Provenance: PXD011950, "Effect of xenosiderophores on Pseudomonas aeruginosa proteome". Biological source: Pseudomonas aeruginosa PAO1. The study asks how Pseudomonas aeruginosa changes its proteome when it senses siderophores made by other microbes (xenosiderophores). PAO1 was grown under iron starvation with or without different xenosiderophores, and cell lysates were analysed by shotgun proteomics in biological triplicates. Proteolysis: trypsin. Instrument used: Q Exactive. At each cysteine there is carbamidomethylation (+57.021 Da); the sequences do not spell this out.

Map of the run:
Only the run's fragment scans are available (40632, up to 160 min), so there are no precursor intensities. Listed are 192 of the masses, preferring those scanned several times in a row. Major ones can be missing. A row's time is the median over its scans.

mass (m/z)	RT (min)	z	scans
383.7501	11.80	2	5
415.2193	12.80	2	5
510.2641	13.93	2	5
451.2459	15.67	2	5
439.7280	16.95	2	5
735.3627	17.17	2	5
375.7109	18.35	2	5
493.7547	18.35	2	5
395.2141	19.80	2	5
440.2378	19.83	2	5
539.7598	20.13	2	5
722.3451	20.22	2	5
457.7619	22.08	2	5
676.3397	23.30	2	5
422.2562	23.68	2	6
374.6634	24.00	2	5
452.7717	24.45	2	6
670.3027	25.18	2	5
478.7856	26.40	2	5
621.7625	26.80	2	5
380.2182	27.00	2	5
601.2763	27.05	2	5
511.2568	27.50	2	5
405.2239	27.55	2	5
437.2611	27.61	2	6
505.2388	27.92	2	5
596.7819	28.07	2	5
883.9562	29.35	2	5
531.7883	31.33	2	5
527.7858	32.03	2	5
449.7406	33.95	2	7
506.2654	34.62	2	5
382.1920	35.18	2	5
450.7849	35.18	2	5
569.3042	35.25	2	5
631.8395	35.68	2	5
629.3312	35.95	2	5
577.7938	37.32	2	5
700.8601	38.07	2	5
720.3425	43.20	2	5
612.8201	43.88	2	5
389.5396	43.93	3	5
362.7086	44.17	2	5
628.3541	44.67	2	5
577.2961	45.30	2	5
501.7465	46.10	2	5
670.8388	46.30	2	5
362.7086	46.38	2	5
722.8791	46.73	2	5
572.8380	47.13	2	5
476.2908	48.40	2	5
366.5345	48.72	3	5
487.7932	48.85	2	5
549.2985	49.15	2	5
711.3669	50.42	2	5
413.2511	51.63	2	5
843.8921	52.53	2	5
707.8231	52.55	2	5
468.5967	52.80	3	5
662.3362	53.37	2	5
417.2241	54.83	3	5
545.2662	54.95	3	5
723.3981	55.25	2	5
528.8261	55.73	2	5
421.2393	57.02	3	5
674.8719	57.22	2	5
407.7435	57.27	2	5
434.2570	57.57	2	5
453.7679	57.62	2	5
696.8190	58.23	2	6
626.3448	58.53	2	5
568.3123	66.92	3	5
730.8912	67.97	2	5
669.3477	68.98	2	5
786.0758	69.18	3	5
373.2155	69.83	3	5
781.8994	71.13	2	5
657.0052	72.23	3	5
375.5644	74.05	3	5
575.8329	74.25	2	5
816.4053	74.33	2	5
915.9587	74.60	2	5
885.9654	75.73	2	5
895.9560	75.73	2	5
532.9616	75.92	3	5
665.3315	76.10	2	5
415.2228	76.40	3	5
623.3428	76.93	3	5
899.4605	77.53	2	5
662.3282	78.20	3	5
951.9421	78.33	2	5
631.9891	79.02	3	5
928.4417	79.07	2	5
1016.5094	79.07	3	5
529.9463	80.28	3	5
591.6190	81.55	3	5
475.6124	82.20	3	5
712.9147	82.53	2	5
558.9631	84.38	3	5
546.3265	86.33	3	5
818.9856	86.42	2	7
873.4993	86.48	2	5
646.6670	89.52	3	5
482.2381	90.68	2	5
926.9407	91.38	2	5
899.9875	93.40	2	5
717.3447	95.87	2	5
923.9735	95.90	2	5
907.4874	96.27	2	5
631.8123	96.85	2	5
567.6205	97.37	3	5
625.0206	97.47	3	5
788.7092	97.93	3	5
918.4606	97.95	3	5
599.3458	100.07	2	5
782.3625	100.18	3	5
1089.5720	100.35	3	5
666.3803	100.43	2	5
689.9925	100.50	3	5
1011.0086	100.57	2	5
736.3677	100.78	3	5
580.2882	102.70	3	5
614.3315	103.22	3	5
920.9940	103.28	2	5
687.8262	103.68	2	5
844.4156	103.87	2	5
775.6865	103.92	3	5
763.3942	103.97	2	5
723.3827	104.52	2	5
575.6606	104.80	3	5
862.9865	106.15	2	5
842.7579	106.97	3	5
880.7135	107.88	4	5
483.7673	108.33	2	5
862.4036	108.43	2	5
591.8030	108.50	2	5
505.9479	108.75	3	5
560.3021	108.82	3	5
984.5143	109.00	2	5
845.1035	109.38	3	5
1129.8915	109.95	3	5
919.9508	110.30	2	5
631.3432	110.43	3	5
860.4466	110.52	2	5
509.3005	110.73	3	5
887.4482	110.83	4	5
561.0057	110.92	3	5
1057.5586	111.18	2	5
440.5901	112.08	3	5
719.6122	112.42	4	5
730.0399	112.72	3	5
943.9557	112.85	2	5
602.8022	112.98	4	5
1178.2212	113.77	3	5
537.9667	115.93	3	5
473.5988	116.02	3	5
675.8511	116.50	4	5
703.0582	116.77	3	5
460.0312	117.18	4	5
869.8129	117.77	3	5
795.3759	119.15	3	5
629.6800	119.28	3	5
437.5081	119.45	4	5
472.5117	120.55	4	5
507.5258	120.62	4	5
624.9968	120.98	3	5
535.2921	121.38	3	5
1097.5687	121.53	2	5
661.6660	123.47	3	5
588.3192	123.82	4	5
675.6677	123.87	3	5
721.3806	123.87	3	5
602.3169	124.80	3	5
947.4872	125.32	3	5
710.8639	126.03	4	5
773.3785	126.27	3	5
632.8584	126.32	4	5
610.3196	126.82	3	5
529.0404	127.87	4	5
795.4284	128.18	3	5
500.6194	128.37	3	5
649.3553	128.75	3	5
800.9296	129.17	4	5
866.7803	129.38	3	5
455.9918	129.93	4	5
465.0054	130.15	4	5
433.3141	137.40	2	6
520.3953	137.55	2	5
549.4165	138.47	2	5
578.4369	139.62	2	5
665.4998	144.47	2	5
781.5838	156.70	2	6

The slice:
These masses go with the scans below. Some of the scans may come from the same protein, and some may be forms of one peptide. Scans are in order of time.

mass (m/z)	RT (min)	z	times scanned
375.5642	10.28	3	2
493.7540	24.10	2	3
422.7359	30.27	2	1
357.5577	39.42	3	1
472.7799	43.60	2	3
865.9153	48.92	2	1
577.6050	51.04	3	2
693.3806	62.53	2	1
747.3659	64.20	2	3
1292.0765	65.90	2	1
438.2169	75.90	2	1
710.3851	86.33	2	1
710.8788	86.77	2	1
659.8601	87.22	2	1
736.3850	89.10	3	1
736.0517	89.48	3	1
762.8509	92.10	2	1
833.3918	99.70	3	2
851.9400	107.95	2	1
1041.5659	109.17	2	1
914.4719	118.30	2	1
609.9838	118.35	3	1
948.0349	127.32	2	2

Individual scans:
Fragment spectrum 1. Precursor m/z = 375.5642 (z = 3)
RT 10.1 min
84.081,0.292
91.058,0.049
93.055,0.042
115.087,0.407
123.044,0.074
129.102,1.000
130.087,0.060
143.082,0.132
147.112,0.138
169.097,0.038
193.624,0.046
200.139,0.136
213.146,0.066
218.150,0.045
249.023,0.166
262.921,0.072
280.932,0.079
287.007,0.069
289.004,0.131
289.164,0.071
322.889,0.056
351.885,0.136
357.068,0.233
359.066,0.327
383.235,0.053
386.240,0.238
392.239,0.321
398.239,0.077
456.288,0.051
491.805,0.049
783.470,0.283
Peptide call: AAAKPATKPAAK
Reliability: 99%
Lower-ranked matches: none
Annotation: 147.112: y1, 218.150: y2, 386.240: y4, 193.624: y4++, 783.470: y8, 392.239: y8++, 456.288: y9++, 491.805: y10++, 351.885: y11+++, 143.082: b2, 129.102: y1-H2O, 130.087: y1-NH3, 200.139: y2-H2O, 383.235: y8-H2O++, 115.087: a2, 398.239: internal KPAT, 84.081: K-NH3 immonium

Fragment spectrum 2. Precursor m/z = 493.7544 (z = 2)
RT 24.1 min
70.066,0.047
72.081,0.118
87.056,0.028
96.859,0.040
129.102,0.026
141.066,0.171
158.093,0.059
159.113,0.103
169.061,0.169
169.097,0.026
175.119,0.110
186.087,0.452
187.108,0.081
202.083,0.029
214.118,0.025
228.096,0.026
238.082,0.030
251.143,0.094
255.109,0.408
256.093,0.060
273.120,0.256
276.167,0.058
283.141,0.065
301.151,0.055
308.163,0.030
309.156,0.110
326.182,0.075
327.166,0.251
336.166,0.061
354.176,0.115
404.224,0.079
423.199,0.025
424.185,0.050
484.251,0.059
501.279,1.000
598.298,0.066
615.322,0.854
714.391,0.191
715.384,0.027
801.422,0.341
Peptide call: ANSVNPGATR
Reliability: 99%
Lower-ranked matches: none
Annotation: 175.119: y1, 276.167: y2, 404.224: y4, 501.279: y5, 251.143: y5++, 615.322: y6, 308.163: y6++, 714.391: y7, 801.422: y8, 186.087: b2, 273.120: b3, 484.251: y5-NH3, 598.298: y6-NH3, 169.061: b2-NH3, 255.109: b3-H2O, 256.093: b3-NH3, 354.176: b4-H2O, 158.093: a2, 159.113: internal SV-CO, 169.097: internal SV-H2O, 187.108: internal SV, 202.083: internal NS, 214.118: internal VN, 283.141: internal NSV-H2O, 301.151: internal NSV, 327.166: internal PGAT, 70.066: P immonium, 72.081: V immonium, 87.056: N immonium

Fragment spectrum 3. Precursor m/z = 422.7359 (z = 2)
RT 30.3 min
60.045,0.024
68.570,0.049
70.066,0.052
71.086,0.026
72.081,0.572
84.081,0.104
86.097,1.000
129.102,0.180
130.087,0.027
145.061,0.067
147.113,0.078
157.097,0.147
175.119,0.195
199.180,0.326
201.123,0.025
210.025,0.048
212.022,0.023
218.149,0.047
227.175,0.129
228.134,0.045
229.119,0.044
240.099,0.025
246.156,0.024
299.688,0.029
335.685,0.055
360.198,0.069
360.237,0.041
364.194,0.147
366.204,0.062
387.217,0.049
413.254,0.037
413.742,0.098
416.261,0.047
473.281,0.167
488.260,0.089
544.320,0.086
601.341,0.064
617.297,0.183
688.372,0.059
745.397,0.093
Peptide call: VGSGAGGALR
Reliability: 99%
Lower-ranked matches: none
Annotation: 175.119: y1, 416.261: y4, 473.281: y5, 544.320: y6, 601.341: y7, 688.372: y8, 745.397: y9, 157.097: b2, 335.685: y8-H2O++, 364.194: y9-H2O++, 129.102: a2, 145.061: internal GS, 60.045: S immonium, 72.081: V immonium, 86.097: L/I immonium

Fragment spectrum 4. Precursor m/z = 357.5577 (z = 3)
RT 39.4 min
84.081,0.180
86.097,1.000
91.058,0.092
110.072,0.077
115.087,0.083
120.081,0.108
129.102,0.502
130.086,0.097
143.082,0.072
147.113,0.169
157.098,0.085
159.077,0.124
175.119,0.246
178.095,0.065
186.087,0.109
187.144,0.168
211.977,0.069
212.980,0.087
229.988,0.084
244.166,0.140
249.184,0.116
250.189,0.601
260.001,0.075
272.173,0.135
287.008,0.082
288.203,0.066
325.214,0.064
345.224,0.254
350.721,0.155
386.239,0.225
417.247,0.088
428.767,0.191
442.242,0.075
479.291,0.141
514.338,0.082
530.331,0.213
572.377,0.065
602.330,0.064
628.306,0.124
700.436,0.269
Peptide call: LTGVSVKPAAK
Reliability: 99%
Lower-ranked matches: none
Annotation: 147.113: y1, 386.239: y4, 514.338: y5, 700.436: y7, 350.721: y7++, 428.767: y9++, 479.291: y10++, 129.102: y1-H2O, 130.086: y1-NH3, 187.144: a2, 244.166: a3, 84.081: K-NH3 immonium, 86.097: L/I immonium

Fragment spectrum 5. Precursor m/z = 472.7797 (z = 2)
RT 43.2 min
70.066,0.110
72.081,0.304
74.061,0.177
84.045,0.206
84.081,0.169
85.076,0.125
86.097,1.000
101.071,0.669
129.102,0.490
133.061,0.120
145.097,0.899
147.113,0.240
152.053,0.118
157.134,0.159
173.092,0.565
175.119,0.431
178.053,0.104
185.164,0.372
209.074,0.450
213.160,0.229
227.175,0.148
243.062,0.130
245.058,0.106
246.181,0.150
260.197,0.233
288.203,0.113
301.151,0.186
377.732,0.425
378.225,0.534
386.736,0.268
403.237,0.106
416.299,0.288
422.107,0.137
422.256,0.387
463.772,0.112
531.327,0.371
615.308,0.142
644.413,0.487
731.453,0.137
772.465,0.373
Peptide call: TAQLDKLR
Reliability: 99%
Lower-ranked matches: none
Annotation: 175.119: y1, 288.203: y2, 416.299: y3, 531.327: y4, 644.413: y5, 772.465: y6, 386.736: y6++, 422.256: y7++, 173.092: b2, 301.151: b3, 377.732: y6-H2O++, 378.225: y6-NH3++, 74.061: a1, 145.097: a2, 463.772: prec-H2O++, 84.045: Q-NH3 immonium, 84.081: K-NH3 immonium, 86.097: L/I immonium, 101.071: Q immonium

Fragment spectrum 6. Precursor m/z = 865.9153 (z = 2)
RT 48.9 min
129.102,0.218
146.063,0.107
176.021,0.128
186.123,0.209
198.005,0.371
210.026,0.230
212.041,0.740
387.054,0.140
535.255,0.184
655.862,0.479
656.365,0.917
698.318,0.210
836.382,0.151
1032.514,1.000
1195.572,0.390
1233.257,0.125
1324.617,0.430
Peptide call: GYGKEYPVASNGTSSGR with an M+1 precursor
Reliability: 90%
Lower-ranked matches: none
Annotation: 836.382: y9, 1032.514: y11, 1195.572: y12, 535.255: b5, 698.318: b6, 1324.617: b13

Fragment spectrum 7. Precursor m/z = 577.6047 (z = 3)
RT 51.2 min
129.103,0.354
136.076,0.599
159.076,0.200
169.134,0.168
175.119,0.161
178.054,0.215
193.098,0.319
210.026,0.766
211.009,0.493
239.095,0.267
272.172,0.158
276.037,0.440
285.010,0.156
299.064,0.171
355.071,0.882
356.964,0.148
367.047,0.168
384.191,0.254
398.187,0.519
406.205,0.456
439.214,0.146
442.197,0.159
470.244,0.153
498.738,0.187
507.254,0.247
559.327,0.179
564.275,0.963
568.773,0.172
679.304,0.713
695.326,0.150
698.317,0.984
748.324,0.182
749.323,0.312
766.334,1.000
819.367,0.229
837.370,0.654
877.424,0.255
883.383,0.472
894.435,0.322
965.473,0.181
Peptide call: GYGKEYPVASN(+0.98)GTSSGR
Reliability: 99%
Lower-ranked matches: none
Annotation: 175.119: y1, 507.254: y5, 564.275: y6, 679.304: y7, 766.334: y8, 837.370: y9, 406.205: b4, 698.317: b6, 398.187: b7++, 894.435: b8, 965.473: b9, 748.324: y8-H2O, 819.367: y9-H2O, 193.098: a2, 159.076: internal AS, 136.076: Y immonium

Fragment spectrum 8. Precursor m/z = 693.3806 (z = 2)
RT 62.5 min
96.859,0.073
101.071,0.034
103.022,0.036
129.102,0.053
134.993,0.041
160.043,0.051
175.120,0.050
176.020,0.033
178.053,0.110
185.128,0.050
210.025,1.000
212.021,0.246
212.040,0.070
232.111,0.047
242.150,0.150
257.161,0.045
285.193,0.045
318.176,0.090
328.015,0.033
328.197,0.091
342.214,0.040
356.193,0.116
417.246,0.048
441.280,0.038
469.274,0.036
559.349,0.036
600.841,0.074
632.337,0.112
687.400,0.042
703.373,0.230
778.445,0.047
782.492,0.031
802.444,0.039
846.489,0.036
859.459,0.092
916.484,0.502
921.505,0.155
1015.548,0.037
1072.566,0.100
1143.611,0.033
Peptide call: IAGLNERIASDAR
Reliability: 50%
Lower-ranked matches: none of these, probability 50%
Annotation: 175.120: y1, 632.337: y6, 185.128: b2, 242.150: b3, 469.274: b5, 441.280: a5

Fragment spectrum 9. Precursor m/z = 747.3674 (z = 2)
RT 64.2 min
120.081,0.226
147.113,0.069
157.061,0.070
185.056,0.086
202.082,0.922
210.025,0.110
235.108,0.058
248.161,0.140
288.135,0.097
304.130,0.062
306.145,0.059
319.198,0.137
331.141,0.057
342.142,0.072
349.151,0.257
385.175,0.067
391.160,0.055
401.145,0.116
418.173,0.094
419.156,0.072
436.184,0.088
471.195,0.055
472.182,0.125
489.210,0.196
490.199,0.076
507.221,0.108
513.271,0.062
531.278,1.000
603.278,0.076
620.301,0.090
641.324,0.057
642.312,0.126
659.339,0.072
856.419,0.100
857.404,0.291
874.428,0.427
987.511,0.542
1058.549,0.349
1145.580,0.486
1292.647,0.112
Peptide call: SNFSALQSQPDATK
Reliability: 99%
Lower-ranked matches: none
Annotation: 147.113: y1, 248.161: y2, 319.198: y3, 531.278: y5, 659.339: y6, 874.428: y8, 987.511: y9, 1058.549: y10, 1145.580: y11, 1292.647: y12, 202.082: b2, 349.151: b3, 436.184: b4, 507.221: b5, 620.301: b6, 513.271: y5-H2O, 641.324: y6-H2O, 642.312: y6-NH3, 856.419: y8-H2O, 857.404: y8-NH3, 185.056: b2-NH3, 331.141: b3-H2O, 418.173: b4-H2O, 419.156: b4-NH3, 489.210: b5-H2O, 603.278: b6-NH3, 235.108: internal FS, 288.135: internal FSA-H2O, 306.145: internal FSA, 385.175: internal PDAT, 120.081: F immonium

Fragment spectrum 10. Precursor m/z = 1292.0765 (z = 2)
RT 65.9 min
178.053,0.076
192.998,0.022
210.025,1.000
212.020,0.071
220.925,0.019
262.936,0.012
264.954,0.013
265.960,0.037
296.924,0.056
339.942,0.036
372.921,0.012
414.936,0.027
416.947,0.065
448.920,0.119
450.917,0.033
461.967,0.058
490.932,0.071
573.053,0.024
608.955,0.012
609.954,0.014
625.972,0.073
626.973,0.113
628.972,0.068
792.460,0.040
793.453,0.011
Peptide call: unassigned

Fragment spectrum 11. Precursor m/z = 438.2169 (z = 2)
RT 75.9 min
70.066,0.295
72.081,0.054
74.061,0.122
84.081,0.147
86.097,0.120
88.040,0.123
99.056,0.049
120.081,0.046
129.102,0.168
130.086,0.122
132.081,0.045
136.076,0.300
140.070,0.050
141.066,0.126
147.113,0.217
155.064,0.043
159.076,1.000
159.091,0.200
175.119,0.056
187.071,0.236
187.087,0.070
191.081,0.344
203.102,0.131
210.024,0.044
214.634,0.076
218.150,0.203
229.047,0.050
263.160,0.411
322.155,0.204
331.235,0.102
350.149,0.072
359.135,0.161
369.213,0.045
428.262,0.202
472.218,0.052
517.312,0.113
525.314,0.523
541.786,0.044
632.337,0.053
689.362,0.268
Peptide call: DAGDWLAK
Reliability: 99%
Lower-ranked matches: none
Annotation: 147.113: y1, 218.150: y2, 331.235: y3, 517.312: y4, 632.337: y5, 689.362: y6, 187.071: b2, 129.102: y1-H2O, 130.086: y1-NH3, 88.040: a1, 159.076: a2, 359.135: internal GDW, 472.218: internal GDWL, 84.081: K-NH3 immonium, 86.097: L/I immonium, 159.091: W immonium

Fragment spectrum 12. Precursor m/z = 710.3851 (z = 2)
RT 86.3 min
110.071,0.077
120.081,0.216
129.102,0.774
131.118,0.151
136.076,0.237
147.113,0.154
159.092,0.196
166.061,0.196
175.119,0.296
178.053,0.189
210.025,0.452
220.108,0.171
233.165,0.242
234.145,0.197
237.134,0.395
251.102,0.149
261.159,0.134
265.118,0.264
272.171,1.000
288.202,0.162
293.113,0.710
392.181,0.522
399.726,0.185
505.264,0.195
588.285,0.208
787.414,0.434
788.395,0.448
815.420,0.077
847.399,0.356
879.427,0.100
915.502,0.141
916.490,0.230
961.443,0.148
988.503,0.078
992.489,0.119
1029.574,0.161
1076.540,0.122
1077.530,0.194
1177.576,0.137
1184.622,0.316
Peptide call: YEVIKPWNGVSK
Reliability: 99%
Lower-ranked matches: none
Annotation: 147.113: y1, 234.145: y2, 787.414: y7, 915.502: y8, 293.113: b2, 392.181: b3, 505.264: b4, 916.490: b7, 129.102: y1-H2O, 265.118: a2, 136.076: Y immonium, 159.092: W immonium

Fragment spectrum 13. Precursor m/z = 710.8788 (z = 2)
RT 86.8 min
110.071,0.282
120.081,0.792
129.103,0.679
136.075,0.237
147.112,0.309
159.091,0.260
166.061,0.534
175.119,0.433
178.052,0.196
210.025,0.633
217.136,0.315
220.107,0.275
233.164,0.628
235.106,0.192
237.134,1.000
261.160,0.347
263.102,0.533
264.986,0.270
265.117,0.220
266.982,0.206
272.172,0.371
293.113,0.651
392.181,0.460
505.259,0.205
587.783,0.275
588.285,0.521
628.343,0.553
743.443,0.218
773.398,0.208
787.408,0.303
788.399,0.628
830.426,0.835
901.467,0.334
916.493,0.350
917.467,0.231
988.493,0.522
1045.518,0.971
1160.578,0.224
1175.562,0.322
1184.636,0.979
Relative to scan 12, this peptide measures about 0.99 Da heavier. Shared peaks include that scan's b2, b3, b4, b7 and y1. Moved by the same mass: scan 12's y7 to 788.399.
Peptide call: YEVIKPWN(+0.98)GVSK
Reliability: 75%
Lower-ranked matches: none of these, probability 25%
Annotation: 147.112: y1, 788.399: y7, 293.113: b2, 392.181: b3, 505.259: b4, 916.493: b7, 129.103: y1-H2O, 265.117: a2, 136.075: Y immonium, 159.091: W immonium

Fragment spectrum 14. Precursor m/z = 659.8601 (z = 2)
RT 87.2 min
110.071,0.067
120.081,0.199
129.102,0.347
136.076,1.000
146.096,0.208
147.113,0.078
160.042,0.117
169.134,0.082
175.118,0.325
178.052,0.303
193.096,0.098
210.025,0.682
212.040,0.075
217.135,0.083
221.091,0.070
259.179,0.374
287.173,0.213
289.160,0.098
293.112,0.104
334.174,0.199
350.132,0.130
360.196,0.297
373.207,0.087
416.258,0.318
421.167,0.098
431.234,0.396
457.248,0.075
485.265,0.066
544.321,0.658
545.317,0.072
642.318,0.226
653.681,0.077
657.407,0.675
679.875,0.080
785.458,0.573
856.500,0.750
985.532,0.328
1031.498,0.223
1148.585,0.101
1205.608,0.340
Peptide call: IGYEAQLLAANR
Reliability: 99%
Lower-ranked matches: none
Annotation: 175.118: y1, 289.160: y2, 360.196: y3, 431.234: y4, 544.321: y5, 657.407: y6, 785.458: y7, 856.500: y8, 985.532: y9, 1148.585: y10, 1205.608: y11, 334.174: b3, 193.096: internal GY-CO, 221.091: internal GY, 293.112: internal YE, 350.132: internal GYE, 421.167: internal GYEA, 136.076: Y immonium

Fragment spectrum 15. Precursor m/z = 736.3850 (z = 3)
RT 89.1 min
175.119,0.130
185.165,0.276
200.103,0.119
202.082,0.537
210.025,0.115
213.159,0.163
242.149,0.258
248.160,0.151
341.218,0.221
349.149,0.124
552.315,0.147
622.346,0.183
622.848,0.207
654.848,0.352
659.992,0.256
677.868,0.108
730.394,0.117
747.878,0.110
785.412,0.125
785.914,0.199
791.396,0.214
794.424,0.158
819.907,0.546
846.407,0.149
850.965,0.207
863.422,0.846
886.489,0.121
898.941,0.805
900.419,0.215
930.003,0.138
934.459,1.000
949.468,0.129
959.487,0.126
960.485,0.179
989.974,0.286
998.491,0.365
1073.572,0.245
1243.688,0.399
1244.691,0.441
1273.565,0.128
Peptide call: SNFSALQSQPDATKVAALETK with an M+1 precursor
Reliability: 40%
Lower-ranked matches: SNFSALQSQ(+0.98)PDATKVAALETK, probability 15%; SNFSALQ(+0.98)SQPDATKVAALETK, probability 5%; none of these, probability 40%
A deamidated peptide is hard to tell from a heavier isotope of the unmodified one.
Annotation (first sequence): 248.160: y2, 1243.688: y12, 622.346: y12++, 202.082: b2, 349.149: b3, 677.868: y13-NH3++, 785.412: y15-NH3++, 622.848: y12++ 13C, 785.914: y15-NH3++ 13C, 1244.691: y12 13C

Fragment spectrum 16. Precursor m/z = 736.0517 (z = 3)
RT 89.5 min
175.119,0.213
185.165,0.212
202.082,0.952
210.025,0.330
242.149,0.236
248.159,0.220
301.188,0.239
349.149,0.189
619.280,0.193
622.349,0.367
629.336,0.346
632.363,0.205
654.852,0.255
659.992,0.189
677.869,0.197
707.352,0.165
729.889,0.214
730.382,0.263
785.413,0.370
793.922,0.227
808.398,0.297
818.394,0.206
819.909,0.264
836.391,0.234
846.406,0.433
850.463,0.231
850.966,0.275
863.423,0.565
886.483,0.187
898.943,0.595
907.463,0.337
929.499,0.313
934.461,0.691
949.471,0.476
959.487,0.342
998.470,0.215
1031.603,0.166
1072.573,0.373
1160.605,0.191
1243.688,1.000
Relative to scan 9, this peptide measures about 712.41 Da heavier. Recurring here: that scan's b2, b3 and y2. Shifted by that mass: that scan's y3 to 1031.603 (y10 here), y5 to 1243.688 (y12 here).
Peptide call: SNFSALQSQPDATKVAALETK
Reliability: 90%
Lower-ranked matches: none
Annotation: 248.159: y2, 632.363: y6, 1031.603: y10, 1243.688: y12, 622.349: y12++, 729.889: y14++, 793.922: y15++, 850.463: y16++, 929.499: y18++, 202.082: b2, 349.149: b3, 677.869: y13-NH3++, 785.413: y15-NH3++, 730.382: prec-NH3+++, 242.149: internal VAA, 301.188: internal ATK, 850.966: y16++ 13C

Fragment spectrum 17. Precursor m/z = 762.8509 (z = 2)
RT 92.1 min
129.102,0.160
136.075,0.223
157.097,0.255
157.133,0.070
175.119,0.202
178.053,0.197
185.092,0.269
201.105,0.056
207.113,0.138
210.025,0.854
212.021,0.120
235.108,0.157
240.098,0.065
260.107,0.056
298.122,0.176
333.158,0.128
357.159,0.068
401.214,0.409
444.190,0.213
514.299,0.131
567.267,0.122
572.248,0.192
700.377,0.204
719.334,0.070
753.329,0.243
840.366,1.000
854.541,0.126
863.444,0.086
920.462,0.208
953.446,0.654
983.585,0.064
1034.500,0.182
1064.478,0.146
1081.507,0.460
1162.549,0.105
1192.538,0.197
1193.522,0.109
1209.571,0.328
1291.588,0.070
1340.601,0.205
Peptide call: SPMQQISGENFMR
Reliability: 99%
Lower-ranked matches: none
Annotation: 175.119: y1, 567.267: y4, 753.329: y6, 840.366: y7, 953.446: y8, 1081.507: y9, 1209.571: y10, 1340.601: y11, 719.334: y12++, 185.092: b2, 444.190: b4, 572.248: b5, 1064.478: y9-NH3, 1192.538: y10-NH3, 298.122: b3-H2O, 157.097: a2, 260.107: internal MQ, 357.159: internal PMQ

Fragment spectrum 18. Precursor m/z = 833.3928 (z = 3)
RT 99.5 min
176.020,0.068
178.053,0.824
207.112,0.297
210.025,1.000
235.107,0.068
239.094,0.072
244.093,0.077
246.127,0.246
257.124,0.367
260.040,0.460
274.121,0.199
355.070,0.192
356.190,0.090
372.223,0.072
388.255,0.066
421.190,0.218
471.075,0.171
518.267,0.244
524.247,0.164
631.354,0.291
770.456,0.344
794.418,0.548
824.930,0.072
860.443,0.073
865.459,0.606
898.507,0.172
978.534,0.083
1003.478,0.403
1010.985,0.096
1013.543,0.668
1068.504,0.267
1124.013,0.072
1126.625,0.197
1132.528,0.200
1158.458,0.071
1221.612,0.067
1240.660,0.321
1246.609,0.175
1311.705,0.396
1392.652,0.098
Peptide call: AYQDGEDQRDVDQLAYLTNQR
Reliability: 99%
Lower-ranked matches: none
Annotation: 518.267: y4, 631.354: y5, 794.418: y6, 865.459: y7, 978.534: y8, 1221.612: y10, 860.443: y14++, 1010.985: y17++, 1068.504: y18++, 1132.528: y19++, 235.107: b2, 1124.013: y19-NH3++, 207.112: a2

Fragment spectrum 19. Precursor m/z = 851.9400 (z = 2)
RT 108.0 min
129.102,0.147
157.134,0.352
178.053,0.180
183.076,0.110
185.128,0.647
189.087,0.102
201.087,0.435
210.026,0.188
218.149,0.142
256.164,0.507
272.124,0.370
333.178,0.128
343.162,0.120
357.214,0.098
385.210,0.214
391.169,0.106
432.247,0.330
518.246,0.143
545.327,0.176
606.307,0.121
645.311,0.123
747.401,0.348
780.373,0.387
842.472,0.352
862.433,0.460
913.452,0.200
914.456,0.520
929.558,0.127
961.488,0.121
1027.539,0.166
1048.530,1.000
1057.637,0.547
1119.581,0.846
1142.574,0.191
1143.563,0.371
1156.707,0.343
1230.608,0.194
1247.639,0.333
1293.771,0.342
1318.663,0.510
Peptide call: ALAEAQASVDAMIVDAK
Reliability: 99%
Lower-ranked matches: none
Annotation: 218.149: y2, 333.178: y3, 432.247: y4, 545.327: y5, 747.401: y7, 862.433: y8, 961.488: y9, 1048.530: y10, 1119.581: y11, 1247.639: y12, 1318.663: y13, 185.128: b2, 256.164: b3, 385.210: b4, 129.102: y1-H2O, 1230.608: y12-NH3, 157.134: a2, 357.214: a4, 183.076: internal AE-H2O, 201.087: internal AE, 272.124: internal AEA

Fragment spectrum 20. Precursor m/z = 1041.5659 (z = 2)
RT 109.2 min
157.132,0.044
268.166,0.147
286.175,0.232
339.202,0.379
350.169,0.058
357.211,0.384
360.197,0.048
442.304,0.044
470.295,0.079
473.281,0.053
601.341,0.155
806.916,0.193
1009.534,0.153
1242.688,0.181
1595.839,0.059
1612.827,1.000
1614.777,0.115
Peptide call: AITALPSADGQELTIQIQGR
Reliability: 90%
Lower-ranked matches: none
Annotation: 360.197: y3, 473.281: y4, 601.341: y5, 1242.688: y11, 1612.827: y15, 806.916: y15++, 286.175: b3, 357.211: b4, 470.295: b5, 268.166: b3-H2O, 339.202: b4-H2O, 157.132: a2, 442.304: a5

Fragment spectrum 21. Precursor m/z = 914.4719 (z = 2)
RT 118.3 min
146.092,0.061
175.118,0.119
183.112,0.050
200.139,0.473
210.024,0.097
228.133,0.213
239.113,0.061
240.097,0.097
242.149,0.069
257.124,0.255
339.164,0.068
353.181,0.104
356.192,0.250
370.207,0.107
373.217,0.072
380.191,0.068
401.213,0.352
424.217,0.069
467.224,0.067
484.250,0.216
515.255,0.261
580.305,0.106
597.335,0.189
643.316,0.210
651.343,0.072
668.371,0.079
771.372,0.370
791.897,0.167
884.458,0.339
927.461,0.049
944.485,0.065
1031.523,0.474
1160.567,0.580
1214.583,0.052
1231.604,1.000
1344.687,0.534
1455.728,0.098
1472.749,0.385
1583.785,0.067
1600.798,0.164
Peptide call: NIQQLAEFLQQNPER
Reliability: 99%
Lower-ranked matches: none
Annotation: 175.118: y1, 401.213: y3, 515.255: y4, 643.316: y5, 771.372: y6, 884.458: y7, 1031.523: y8, 1160.567: y9, 1231.604: y10, 1344.687: y11, 1472.749: y12, 1600.798: y13, 228.133: b2, 356.192: b3, 484.250: b4, 597.335: b5, 668.371: b6, 944.485: b8, 1214.583: y10-NH3, 1455.728: y12-NH3, 1583.785: y13-NH3, 791.897: y13-H2O++, 339.164: b3-NH3, 467.224: b4-NH3, 580.305: b5-NH3, 651.343: b6-NH3, 927.461: b8-NH3, 200.139: a2, 242.149: internal IQ, 257.124: internal QQ, 370.207: internal IQQ

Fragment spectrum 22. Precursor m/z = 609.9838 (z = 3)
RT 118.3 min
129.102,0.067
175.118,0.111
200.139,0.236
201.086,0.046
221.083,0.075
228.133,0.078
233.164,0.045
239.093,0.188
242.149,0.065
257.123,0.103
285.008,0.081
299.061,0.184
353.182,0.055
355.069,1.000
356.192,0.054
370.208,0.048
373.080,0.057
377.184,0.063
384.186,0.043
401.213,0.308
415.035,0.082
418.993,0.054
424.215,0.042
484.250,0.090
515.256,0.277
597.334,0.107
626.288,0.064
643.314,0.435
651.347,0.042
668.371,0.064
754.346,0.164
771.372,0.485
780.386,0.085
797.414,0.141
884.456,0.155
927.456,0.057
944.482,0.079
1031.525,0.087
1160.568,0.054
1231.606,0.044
Same neutral mass as scan 21, in a different charge state and at about the same time. The peaks in common include scan 21's y3, y4, y5, y6, y7, y8, y9 and y10.
Peptide call: NIQQLAEFLQQNPER
Reliability: 99%
Lower-ranked matches: none
Annotation: 175.118: y1, 401.213: y3, 515.256: y4, 643.314: y5, 771.372: y6, 884.456: y7, 1031.525: y8, 1160.568: y9, 1231.606: y10, 228.133: b2, 356.192: b3, 484.250: b4, 597.334: b5, 668.371: b6, 797.414: b7, 944.482: b8, 384.186: y3-NH3, 626.288: y5-NH3, 754.346: y6-NH3, 377.184: y6-H2O++, 651.347: b6-NH3, 780.386: b7-NH3, 927.456: b8-NH3, 200.139: a2, 201.086: internal AE, 242.149: internal IQ, 257.123: internal QQ, 370.208: internal IQQ

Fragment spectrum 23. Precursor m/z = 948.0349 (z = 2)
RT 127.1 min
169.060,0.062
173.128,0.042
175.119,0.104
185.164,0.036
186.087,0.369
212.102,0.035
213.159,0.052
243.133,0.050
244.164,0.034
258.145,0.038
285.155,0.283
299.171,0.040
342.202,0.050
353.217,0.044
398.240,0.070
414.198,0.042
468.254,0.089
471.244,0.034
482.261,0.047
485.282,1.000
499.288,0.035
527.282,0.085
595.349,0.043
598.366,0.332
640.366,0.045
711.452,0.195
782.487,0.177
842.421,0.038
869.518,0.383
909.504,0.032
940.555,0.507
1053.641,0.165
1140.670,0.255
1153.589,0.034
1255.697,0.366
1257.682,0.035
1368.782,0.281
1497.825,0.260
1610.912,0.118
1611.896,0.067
Peptide call: GQVLELDSLASALLPNVR
Reliability: 99%
Lower-ranked matches: none
Annotation: 175.119: y1, 485.282: y4, 598.366: y5, 711.452: y6, 782.487: y7, 869.518: y8, 940.555: y9, 1053.641: y10, 1140.670: y11, 1255.697: y12, 1368.782: y13, 1497.825: y14, 1610.912: y15, 186.087: b2, 285.155: b3, 398.240: b4, 527.282: b5, 640.366: b6, 842.421: b8, 468.254: y4-NH3, 169.060: b2-NH3, 499.288: a5, 185.164: internal VL-CO, 212.102: internal PN, 213.159: internal VL, 243.133: internal LE, 342.202: internal VLE, 471.244: internal LELD

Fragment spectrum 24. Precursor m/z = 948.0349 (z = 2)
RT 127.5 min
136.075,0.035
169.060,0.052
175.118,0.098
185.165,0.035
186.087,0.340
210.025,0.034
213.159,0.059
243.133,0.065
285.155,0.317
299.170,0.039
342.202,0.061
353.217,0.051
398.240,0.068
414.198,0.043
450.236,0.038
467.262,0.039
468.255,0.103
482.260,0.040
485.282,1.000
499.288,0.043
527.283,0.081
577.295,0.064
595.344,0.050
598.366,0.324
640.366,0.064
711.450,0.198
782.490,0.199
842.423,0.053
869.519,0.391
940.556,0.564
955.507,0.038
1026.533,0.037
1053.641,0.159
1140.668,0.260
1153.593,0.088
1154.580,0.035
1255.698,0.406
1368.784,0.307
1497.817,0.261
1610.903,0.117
Same precursor as scan 23 and at about the same time. Shared peaks include that scan's y8, y9, y10, y11, y12, y13, y14 and y15.
Peptide call: GQVLELDSLASALLPNVR
Reliability: 99%
Lower-ranked matches: none
Annotation: 175.118: y1, 485.282: y4, 598.366: y5, 711.450: y6, 782.490: y7, 869.519: y8, 940.556: y9, 1053.641: y10, 1140.668: y11, 1255.698: y12, 1368.784: y13, 1497.817: y14, 1610.903: y15, 186.087: b2, 285.155: b3, 398.240: b4, 527.283: b5, 640.366: b6, 842.423: b8, 955.507: b9, 468.255: y4-NH3, 169.060: b2-NH3, 499.288: a5, 185.165: internal VL-CO, 213.159: internal VL, 243.133: internal LE, 342.202: internal VLE

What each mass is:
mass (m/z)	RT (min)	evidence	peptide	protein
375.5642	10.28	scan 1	AAAKPATKPAAK	phaF
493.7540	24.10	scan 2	ANSVNPGATR	Probable short-chain dehydrogenase (Q9HZ61)
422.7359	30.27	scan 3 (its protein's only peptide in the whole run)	VGSGAGGALR	exo-alpha-sialidase (G3XCV3) (rests on one peptide)
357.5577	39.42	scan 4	LTGVSVKPAAK	phaF
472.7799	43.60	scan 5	TAQLDKLR	lptF
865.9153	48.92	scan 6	GYGKEYPVASNGTSSGR with an M+1 precursor	lptF
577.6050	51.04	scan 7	GYGKEYPVASN(+0.98)GTSSGR	lptF
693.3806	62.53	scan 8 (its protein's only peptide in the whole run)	IAGLNERIASDAR (only a guess)	AAA family ATPase (A0ABD7JWN2), if the peptide is right (rests on one peptide)
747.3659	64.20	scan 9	SNFSALQSQPDATK	lptF
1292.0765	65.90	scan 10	unassigned	-
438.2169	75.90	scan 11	DAGDWLAK	lptF
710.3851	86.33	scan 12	YEVIKPWNGVSK	Uncharacterized protein (A0A367MGL8)
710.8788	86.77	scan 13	YEVIKPWN(+0.98)GVSK (uncertain)	Uncharacterized protein (A0A367MGL8), if the peptide is right
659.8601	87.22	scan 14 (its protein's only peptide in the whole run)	IGYEAQLLAANR	Uncharacterized protein (A0A241XKR5) (rests on one peptide)
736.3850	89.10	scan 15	SNFSALQSQPDATKVAALETK with an M+1 precursor (only a guess)	lptF, if the peptide is right
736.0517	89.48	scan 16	SNFSALQSQPDATKVAALETK	lptF
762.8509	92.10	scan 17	SPMQQISGENFMR	Probable short-chain dehydrogenase (Q9HZ61)
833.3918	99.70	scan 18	AYQDGEDQRDVDQLAYLTNQR	lptF
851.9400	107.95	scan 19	ALAEAQASVDAMIVDAK	Uncharacterized protein (A0A367MGL8)
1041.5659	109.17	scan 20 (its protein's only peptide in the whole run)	AITALPSADGQELTIQIQGR	PA14_20770 (rests on one peptide)
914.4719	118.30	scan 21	NIQQLAEFLQQNPER	lptF
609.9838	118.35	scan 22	NIQQLAEFLQQNPER	lptF
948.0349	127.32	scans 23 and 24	GQVLELDSLASALLPNVR	Uncharacterized protein (A0A367MGL8)

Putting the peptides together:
- Scans 1 and 4: 2 peptides of Polyhydroxyalkanoate synthesis protein PhaF (phaF, Q9HUC3). These scans cover residues 133-143 and 207-218 of its 309 residues.
- Scans 2 and 17: 2 peptides of Probable short-chain dehydrogenase (PA3173, Q9HZ61). These scans cover residues 108-120 and 192-201 of its 246 residues.
- Scans 5, 6, 7, 9, 11, 16, 18, 21 and 22: 7 peptides of Lipotoxon F, LptF (lptF, Q9HXU8). These scans cover residues 33-61, 65-85, 118-125, 160-174 and 220-236 of its 261 residues. Scan 15 may belong here too.
- Scans 12, 19, 23 and 24: 3 peptides of Uncharacterized protein (DT376_03350, A0A367MGL8). These scans cover residues 4-33 and 58-74 of its 97 residues. Scan 13 may belong here too.